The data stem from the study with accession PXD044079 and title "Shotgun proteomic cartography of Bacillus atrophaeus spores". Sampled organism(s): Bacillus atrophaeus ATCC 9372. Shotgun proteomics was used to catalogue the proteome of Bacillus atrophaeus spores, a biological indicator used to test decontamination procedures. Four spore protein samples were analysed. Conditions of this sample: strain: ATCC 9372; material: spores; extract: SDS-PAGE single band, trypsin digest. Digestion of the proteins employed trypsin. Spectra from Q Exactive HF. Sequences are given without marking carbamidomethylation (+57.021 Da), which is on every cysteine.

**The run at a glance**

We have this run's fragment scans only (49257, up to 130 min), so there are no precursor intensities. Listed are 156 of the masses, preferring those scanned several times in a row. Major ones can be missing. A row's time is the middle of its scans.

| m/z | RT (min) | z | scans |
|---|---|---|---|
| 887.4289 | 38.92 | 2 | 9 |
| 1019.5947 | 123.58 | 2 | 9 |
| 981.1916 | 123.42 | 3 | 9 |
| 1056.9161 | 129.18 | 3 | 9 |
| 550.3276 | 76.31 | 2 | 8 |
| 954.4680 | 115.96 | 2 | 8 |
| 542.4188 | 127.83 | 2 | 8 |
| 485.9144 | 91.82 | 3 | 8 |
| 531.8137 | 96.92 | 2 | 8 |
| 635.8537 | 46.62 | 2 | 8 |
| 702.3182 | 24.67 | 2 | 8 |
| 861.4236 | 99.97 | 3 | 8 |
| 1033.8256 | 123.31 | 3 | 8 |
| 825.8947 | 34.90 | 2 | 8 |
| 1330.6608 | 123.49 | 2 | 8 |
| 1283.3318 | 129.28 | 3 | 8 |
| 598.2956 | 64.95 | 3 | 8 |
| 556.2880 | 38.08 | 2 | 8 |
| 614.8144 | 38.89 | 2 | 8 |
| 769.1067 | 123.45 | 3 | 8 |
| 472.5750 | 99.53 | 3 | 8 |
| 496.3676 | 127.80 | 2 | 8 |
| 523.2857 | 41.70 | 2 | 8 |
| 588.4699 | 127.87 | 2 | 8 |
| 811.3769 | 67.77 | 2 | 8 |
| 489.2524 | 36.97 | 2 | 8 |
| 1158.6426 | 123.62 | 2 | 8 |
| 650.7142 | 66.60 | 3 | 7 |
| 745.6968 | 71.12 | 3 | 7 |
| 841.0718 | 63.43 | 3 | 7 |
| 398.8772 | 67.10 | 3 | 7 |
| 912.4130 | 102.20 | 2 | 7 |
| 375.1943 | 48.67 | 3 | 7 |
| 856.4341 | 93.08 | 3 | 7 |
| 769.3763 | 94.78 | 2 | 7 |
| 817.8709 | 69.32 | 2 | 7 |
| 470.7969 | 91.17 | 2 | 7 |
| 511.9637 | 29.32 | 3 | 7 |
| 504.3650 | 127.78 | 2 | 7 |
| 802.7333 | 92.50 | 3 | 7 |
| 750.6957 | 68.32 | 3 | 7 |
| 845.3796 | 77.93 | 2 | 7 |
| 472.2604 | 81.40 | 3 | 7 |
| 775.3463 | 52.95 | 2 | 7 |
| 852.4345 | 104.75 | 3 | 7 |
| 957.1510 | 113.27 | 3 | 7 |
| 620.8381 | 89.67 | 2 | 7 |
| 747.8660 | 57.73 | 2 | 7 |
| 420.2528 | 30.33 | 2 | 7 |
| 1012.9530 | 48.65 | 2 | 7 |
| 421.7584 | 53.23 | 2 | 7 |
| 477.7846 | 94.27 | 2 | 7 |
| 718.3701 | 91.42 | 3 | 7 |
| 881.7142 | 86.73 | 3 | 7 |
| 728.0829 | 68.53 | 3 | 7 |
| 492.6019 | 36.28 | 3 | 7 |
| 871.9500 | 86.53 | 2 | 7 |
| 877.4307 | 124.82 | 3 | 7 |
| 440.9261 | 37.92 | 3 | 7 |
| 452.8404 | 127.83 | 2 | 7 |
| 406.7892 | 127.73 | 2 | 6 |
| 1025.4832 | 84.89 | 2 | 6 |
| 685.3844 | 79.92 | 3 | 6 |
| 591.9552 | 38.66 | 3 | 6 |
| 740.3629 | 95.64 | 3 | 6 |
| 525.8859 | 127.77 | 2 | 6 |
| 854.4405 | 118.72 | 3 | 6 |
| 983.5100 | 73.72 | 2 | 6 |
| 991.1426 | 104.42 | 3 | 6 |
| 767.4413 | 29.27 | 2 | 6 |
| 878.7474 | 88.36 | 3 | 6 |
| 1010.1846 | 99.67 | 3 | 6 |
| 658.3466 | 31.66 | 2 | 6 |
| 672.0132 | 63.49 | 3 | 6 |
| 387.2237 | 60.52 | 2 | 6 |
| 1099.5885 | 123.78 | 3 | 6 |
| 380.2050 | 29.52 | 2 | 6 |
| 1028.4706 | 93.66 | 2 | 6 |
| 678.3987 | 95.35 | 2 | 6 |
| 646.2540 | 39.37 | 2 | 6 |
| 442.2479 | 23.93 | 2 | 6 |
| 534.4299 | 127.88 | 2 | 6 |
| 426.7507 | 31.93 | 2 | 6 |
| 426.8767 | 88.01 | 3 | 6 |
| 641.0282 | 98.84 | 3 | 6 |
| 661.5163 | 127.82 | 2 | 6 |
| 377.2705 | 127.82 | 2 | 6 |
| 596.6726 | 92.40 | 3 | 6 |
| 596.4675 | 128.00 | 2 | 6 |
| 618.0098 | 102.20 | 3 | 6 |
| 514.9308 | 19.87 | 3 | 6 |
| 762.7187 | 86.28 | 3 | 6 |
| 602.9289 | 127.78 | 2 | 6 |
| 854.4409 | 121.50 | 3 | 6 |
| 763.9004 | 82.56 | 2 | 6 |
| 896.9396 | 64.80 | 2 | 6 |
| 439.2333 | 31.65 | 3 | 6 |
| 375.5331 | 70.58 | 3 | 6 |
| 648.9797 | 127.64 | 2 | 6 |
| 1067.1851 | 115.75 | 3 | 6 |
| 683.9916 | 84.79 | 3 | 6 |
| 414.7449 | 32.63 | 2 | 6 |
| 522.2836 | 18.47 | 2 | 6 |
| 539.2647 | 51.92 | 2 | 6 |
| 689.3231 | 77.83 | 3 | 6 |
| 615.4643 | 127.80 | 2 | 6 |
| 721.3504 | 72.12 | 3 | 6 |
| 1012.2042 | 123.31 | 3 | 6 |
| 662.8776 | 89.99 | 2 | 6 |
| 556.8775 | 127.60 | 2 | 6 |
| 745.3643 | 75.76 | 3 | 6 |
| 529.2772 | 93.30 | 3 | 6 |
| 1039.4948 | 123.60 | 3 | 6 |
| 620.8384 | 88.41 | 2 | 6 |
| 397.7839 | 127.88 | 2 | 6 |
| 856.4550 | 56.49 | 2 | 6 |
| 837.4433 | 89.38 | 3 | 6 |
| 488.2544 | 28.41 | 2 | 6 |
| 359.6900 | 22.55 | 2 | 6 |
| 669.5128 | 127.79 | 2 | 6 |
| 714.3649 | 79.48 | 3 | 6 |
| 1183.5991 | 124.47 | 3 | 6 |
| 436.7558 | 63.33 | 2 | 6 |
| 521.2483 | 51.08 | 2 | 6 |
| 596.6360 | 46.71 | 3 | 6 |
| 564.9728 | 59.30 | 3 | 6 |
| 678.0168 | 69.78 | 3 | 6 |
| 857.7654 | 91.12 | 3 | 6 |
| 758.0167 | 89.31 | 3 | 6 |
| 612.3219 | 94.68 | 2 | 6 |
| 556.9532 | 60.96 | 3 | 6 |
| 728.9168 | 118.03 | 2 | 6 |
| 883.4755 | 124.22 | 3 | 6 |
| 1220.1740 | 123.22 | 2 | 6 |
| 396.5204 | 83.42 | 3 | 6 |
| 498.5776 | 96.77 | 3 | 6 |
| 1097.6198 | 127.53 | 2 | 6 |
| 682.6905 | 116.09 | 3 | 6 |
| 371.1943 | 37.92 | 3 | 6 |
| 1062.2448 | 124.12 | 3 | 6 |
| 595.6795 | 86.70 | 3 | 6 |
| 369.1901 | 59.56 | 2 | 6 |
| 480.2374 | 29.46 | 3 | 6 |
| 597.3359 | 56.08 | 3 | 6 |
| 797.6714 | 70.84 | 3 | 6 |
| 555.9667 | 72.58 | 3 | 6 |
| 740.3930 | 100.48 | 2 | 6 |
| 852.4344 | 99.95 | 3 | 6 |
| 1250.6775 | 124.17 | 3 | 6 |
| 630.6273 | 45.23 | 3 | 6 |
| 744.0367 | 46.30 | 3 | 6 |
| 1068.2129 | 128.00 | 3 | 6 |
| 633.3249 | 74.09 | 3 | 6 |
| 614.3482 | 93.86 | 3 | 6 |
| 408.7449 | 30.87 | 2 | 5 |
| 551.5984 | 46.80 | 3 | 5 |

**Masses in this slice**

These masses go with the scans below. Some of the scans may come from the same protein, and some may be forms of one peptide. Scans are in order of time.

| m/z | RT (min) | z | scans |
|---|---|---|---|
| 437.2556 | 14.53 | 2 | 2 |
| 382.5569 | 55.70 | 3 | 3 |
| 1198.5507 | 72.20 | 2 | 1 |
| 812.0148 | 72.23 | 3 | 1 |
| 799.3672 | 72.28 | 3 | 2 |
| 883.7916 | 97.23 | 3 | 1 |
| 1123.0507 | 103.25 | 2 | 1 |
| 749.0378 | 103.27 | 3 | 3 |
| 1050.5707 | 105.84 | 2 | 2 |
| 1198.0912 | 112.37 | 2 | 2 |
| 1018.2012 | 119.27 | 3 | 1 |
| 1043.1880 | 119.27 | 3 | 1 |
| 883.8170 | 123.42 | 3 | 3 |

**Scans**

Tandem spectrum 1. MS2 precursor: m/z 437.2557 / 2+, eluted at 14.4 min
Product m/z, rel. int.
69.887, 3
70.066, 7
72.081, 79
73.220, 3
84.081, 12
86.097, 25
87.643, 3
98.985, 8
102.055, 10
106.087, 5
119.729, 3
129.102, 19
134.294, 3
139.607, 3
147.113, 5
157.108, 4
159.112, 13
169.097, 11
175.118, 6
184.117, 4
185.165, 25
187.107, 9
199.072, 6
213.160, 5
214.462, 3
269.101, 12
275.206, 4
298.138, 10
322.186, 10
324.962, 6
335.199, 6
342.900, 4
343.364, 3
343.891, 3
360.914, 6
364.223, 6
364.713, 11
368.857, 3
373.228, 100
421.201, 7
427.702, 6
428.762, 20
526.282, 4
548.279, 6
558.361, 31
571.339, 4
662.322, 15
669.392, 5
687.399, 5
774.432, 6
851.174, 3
Matches:
- VSEPSVKK: very high, 99%
Fragment assignments:
Imm-P: 70.066
Imm-V: 72.081
Imm-K-17: 84.081
Imm-E: 102.055
y1-18: 129.102
y1: 147.113
a2: 159.112
b2-18: 169.097
b2: 187.107
y2: 275.206
b3-18: 298.138
y6-18^2+: 335.199
y5: 558.361
y6-18: 669.392
y6: 687.399
y7: 774.432

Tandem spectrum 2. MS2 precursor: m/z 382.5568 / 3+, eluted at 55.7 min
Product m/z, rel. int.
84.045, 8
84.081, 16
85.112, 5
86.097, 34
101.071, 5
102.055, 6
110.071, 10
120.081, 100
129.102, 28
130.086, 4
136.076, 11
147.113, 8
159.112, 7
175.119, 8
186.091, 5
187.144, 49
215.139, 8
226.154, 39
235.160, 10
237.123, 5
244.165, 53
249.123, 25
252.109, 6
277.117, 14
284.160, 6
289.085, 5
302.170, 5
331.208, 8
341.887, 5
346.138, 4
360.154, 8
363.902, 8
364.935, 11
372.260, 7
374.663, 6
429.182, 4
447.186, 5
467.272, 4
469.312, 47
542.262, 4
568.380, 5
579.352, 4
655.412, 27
Matches:
- FETISVPKPK: very high, 99%
Fragment assignments:
Imm-E-18: 84.045
Imm-K-17: 84.081
Imm-L/I: 86.097
Imm-E: 102.055
Imm-F: 120.081
y1-18: 129.102
y1-17: 130.086
y1: 147.113
internal TI-28: 187.144
internal TI: 215.139
y2-18: 226.154
y4^2+: 235.160
y2: 244.165
a2: 249.123
b2: 277.117
internal SVP: 284.160
internal TIS: 302.170
b3-18: 360.154
y3: 372.260
y4: 469.312
y5: 568.380
y6: 655.412

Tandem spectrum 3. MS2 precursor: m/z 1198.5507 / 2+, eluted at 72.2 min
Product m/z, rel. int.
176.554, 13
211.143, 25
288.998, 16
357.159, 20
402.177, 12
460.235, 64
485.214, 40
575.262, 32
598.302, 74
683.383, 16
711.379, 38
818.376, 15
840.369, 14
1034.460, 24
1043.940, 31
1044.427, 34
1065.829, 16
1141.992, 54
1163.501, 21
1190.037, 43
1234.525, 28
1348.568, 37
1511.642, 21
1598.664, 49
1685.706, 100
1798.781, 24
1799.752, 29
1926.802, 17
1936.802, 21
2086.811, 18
Matches:
- IPVCGAISSYNAESEKDDMGPR: very high, 99%
Fragment assignments:
b2: 211.143
internal PVC: 357.159
internal CGAI: 402.177
y4: 460.235
internal PVCGA: 485.214
y5: 575.262
b6: 598.302
a7: 683.383
b7: 711.379
y7: 818.376
y9: 1034.460
y19^2+: 1043.940
y21^2+: 1141.992
y10: 1163.501
p-17^2+: 1190.037
y11: 1234.525
y12: 1348.568
y13: 1511.642
y14: 1598.664
y15: 1685.706
y16: 1798.781

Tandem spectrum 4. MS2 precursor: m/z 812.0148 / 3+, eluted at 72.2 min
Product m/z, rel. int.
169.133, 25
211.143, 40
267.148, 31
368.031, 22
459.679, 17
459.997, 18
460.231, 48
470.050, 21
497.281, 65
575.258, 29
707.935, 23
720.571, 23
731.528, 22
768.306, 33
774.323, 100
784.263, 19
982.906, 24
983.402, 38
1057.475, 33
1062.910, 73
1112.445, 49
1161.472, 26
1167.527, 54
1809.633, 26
Matches:
- IPVCGAISSYNAESEKDDMGPR and a calcium ion in place of two protons (+37.947 Da), position not fixed by the fragments: low, 40%
Fragment assignments:
b2: 211.143
y4: 460.231
y5: 575.258
y19^2+: 1062.910
y20^2+: 1112.445

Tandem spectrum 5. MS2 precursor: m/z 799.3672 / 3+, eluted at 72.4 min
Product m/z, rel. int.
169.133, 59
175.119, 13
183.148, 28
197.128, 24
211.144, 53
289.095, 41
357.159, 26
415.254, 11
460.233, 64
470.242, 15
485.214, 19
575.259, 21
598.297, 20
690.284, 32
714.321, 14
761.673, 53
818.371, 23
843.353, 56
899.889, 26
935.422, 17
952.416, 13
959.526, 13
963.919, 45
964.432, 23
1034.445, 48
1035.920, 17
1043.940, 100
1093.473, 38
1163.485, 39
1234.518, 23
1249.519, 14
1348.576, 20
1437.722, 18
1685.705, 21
The same neutral mass as scan 3, at another charge and at about the same time. The peaks in common include scan 3's y5, y7, y9, y10, y11, y12, y15 and y19^2+.
Matches:
- IPVCGAISSYNAESEKDDMGPR: very high, 99%
Fragment assignments:
internal PV-28: 169.133
y1: 175.119
a2: 183.148
internal PV: 197.128
b2: 211.144
internal CGA: 289.095
internal PVC: 357.159
y4: 460.233
b4: 470.242
internal PVCGA: 485.214
y5: 575.259
b6: 598.297
y6: 690.284
y21^3+: 761.673
y7: 818.371
y15^2+: 843.353
y16^2+: 899.889
y17^2+: 935.422
y18^2+: 963.919
y9: 1034.445
y19^2+: 1043.940
y20^2+: 1093.473
y10: 1163.485
y11: 1234.518
y12: 1348.576
y15: 1685.705

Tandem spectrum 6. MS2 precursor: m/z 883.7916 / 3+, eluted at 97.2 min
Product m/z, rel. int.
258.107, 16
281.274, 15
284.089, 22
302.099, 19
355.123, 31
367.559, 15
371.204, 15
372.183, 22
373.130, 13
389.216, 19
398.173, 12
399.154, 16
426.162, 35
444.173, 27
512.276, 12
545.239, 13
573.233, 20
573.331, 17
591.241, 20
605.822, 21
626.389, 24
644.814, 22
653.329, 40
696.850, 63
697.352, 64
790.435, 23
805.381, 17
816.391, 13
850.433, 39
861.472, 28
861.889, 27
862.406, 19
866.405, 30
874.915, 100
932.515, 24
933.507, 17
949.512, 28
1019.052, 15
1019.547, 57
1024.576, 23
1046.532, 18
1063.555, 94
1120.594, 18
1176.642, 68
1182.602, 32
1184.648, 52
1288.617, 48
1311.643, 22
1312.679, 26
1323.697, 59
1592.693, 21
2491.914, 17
Matches:
- KGDIVIGNLNWQEYSAASESALRK: high, 90%
Fragment assignments:
b11^2+: 605.822
b6: 626.389
y7: 790.435
b15-18^2+: 850.433
y8: 861.472
y15-17^2+: 861.889
y9: 932.515
y10: 1019.547
b10: 1024.576
y11: 1182.602
y12: 1311.643

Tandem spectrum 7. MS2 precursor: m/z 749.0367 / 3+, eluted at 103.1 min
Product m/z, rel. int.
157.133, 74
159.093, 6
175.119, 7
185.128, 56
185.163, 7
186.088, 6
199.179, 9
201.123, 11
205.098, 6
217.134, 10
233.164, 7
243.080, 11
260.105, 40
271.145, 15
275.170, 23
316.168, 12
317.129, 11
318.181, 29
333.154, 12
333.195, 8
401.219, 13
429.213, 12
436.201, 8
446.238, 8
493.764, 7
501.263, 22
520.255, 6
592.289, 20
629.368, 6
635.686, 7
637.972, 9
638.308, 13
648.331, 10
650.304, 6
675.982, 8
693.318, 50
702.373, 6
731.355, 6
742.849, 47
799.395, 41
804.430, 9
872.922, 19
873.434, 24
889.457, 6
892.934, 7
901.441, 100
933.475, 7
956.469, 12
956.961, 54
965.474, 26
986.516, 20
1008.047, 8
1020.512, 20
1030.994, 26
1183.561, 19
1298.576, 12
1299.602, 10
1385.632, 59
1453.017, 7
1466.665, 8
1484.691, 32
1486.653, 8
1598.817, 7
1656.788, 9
Matches:
- ALMQGFIVSDYSERFPEGAK: very high, 99%
Fragment assignments:
a2: 157.133
b2: 185.128
internal QG: 186.088
y2-17: 201.123
internal GF: 205.098
internal MQ: 260.105
y3: 275.170
b3: 316.168
internal MQG: 317.129
internal GFI: 318.181
internal QGF: 333.154
internal QGFI: 446.238
y5: 501.263
y10^2+: 592.289
y6: 648.331
y12^2+: 693.318
y13^2+: 742.849
b14^2+: 799.395
y7: 804.430
b15^2+: 872.922
y16-17^2+: 892.934
y16^2+: 901.441
y8: 933.475
y17-18^2+: 956.469
y17-17^2+: 956.961
y17^2+: 965.474
y9: 1020.512
y18^2+: 1030.994
y10: 1183.561
y11: 1298.576
y12: 1385.632
y13-18: 1466.665
y13: 1484.691

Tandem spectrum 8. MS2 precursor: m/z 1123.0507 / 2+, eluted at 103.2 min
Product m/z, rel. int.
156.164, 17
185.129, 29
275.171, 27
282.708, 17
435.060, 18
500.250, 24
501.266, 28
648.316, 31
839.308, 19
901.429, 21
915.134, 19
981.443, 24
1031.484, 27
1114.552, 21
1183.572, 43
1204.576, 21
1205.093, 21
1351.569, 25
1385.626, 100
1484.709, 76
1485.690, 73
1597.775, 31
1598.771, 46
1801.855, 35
Same neutral mass as scan 7, at another charge and at about the same time. The peaks in common include scan 7's b2, y3, y5, y10, y12, y13 and y16^2+.
Matches:
- ALMQGFIVSDYSERFPEGAK: high, 90%
Fragment assignments:
b2: 185.129
y3: 275.171
y5: 501.266
b6: 648.316
y16^2+: 901.429
p-17^2+: 1114.552
y10: 1183.572
y12: 1385.626
y13: 1484.709
b14: 1597.775
b14 iso1: 1598.771
y16: 1801.855

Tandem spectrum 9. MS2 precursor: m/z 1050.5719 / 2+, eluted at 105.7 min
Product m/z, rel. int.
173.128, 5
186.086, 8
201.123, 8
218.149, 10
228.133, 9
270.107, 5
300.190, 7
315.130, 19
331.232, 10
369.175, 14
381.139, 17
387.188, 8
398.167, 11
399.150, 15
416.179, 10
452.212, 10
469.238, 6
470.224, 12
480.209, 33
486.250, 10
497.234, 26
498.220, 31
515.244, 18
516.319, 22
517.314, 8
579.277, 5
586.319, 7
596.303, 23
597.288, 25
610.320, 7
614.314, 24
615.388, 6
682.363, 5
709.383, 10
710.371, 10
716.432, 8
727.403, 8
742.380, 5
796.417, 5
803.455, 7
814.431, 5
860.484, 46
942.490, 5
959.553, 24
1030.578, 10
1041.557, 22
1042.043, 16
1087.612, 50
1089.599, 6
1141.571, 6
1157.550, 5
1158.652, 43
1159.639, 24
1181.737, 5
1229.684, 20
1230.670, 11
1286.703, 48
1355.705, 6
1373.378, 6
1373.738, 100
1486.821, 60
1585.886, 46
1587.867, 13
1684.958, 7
Matches:
- QGETVVISGAAGAVGSTVGQIAK: very high, 99%
Fragment assignments:
b2: 186.086
y2-17: 201.123
y2: 218.149
internal GAV: 228.133
internal TVV: 300.190
b3: 315.130
y3: 331.232
internal GETV: 387.188
b4-18: 398.167
b4-17: 399.150
b4: 416.179
b5-18: 497.234
b5-17: 498.220
b5: 515.244
y5: 516.319
a6: 586.319
b6-18: 596.303
b6-17: 597.288
b6: 614.314
y6: 615.388
b7-18: 709.383
b7-17: 710.371
y7: 716.432
b7: 727.403
b8-18: 796.417
y8: 803.455
b8: 814.431
y9: 860.484
b10: 942.490
y10: 959.553
y11: 1030.578
p-18^2+: 1041.557
p-17^2+: 1042.043
y12: 1087.612
b13: 1141.571
y13: 1158.652
y14: 1229.684
y15: 1286.703
y16-18: 1355.705
y16: 1373.738
y17: 1486.821
y18: 1585.886
y19: 1684.958

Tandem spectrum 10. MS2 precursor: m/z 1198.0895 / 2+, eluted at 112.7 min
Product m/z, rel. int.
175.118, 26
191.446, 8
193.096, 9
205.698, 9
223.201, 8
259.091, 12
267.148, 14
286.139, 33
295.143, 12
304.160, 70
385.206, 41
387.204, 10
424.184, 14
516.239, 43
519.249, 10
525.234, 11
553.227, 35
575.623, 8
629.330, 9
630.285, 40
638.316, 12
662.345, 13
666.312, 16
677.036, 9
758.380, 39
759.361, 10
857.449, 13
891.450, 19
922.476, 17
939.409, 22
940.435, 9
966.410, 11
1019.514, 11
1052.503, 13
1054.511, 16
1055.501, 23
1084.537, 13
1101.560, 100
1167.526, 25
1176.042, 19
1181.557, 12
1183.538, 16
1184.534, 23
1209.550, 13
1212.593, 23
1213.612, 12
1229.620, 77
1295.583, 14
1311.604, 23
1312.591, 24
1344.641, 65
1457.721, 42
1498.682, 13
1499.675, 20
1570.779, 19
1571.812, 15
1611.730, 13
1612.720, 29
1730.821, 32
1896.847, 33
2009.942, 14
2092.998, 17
Matches:
- GDIVIGNLNWQ[Deamidated]EYSAASESALR at M+1: moderate, 80%
- GDIVIGN[Deamidated]LNWQEYSAASESALR at M+1: very low, 5%
Fragment assignments, assuming the first:
y1: 175.118
b3: 286.139
b4: 385.206
y6: 662.345
y9: 891.450
y10: 1054.511
y11: 1183.538
y11 iso1: 1184.534
y12-17: 1295.583
y12: 1312.591
y13: 1498.682
y13 iso1: 1499.675
y14: 1612.720
y17: 1896.847
y18: 2009.942

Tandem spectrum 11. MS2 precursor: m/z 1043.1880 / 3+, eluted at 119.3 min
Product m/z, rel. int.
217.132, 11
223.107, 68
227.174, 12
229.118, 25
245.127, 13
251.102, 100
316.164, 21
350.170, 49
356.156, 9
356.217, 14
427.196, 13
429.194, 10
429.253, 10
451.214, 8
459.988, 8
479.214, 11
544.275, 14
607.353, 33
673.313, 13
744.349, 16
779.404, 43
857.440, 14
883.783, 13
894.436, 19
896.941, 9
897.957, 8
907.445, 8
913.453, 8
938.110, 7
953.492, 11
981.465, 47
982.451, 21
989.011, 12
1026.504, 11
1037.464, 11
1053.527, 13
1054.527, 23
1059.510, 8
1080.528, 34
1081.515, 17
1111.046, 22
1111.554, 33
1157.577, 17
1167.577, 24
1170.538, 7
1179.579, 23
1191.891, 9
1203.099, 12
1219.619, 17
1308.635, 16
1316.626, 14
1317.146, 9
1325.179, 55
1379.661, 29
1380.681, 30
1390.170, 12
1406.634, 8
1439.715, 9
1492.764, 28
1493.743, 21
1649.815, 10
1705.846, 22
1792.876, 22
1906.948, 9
Matches:
- SYVEPFALDEALSGGVIAEVVSDGDGQFKK: very high, 99%
Fragment assignments:
internal PF-28: 217.132
a2: 223.107
internal VE: 229.118
internal PF: 245.127
b2: 251.102
internal PFA: 316.164
b3: 350.170
internal ALDE: 429.194
a4: 451.214
b4: 479.214
internal PFALD: 544.275
y5: 607.353
internal PFALDE: 673.313
y7: 779.404
y8: 894.436
y18^2+: 896.941
b8: 907.445
y19^2+: 953.492
y9: 981.465
y20^2+: 989.011
y21^2+: 1053.527
y10: 1080.528
y22^2+: 1111.046
y22^2+ iso1: 1111.554
y23^2+: 1167.577
y11: 1179.579
y24^2+: 1203.099
y12: 1308.635
y26-17^2+: 1316.626
y26^2+: 1325.179
y13: 1379.661
y27-18^2+: 1380.681
y14: 1492.764
y17: 1705.846
y18: 1792.876

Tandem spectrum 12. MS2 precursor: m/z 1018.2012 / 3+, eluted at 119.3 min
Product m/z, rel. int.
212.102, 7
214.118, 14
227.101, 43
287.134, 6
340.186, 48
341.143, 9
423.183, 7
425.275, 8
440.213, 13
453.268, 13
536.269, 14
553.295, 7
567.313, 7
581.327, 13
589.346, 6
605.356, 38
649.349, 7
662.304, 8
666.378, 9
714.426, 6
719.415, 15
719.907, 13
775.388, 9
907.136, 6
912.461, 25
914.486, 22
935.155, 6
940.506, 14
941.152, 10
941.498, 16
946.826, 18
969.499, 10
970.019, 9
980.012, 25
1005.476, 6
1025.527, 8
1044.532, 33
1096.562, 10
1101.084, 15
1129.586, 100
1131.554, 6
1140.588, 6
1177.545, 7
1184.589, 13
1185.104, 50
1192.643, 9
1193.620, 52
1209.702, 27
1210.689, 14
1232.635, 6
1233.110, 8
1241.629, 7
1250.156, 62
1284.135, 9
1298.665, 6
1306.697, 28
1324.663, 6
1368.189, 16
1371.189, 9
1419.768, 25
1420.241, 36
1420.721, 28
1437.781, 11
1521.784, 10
Matches: none found
Some peaks fit a peptide that may have been co-isolated: VNPELLQGLEMFQDLDLRPENLQAIR (3+), giving b2 214.118, b4 440.213, b5 553.295, b6 666.378, y6 714.426, y10 1209.702

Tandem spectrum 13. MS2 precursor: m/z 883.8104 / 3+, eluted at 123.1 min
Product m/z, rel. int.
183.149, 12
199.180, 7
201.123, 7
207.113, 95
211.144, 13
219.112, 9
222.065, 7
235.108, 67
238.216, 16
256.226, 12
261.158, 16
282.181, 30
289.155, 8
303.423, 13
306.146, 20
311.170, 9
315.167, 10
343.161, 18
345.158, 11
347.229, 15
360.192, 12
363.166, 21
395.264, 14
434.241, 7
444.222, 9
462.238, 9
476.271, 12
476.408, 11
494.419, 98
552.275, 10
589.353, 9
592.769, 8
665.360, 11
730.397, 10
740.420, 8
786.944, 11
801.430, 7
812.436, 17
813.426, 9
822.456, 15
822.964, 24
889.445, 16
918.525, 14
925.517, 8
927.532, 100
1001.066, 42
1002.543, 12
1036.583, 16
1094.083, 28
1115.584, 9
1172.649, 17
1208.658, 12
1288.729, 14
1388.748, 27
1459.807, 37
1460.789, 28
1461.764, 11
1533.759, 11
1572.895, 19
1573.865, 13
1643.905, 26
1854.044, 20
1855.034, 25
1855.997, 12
Matches: no confident match

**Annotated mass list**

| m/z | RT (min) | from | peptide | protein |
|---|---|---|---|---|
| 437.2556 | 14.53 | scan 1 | VSEPSVKK | Oxidoreductase (A0ABM5LU34) |
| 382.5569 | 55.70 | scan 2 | FETISVPKPK | Oxidoreductase (A0ABM5LU34) |
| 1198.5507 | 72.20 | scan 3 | IPVCGAISSYNAESEKDDMGPR | Oxidoreductase (A0ABM5LU34) |
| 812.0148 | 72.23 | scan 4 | IPVCGAISSYNAESEKDDMGPR plus a calcium ion in place of two protons (+37.947 Da), site not determined (only a guess) | Oxidoreductase (A0ABM5LU34), if the peptide is right |
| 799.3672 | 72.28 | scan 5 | IPVCGAISSYNAESEKDDMGPR | Oxidoreductase (A0ABM5LU34) |
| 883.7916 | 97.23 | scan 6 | KGDIVIGNLNWQEYSAASESALRK | Oxidoreductase (A0ABM5LU34) |
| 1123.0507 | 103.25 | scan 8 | ALMQGFIVSDYSERFPEGAK | Oxidoreductase (A0ABM5LU34) |
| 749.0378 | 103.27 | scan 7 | ALMQGFIVSDYSERFPEGAK | Oxidoreductase (A0ABM5LU34) |
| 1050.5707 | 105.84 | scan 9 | QGETVVISGAAGAVGSTVGQIAK | Oxidoreductase (A0ABM5LU34) |
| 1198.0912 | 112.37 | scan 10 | GDIVIGNLNWQ[Deamidated]EYSAASESALR at M+1 (uncertain) | Oxidoreductase (A0ABM5LU34) |
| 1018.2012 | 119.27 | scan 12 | unlabelled | - |
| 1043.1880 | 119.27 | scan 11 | SYVEPFALDEALSGGVIAEVVSDGDGQFKK | Oxidoreductase (A0ABM5LU34) |
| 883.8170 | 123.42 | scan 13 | unlabelled | - |

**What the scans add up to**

- Scans 1, 2, 3, 5, 6, 7, 8, 9, 10 and 11: 8 peptides of Oxidoreductase (BATR1942_01325, A0ABM5LU34). These scans cover residues 25-34, 60-112, 146-168, 242-263, 273-292 and 336-343 of its 343 residues. Scan 4 may belong here too.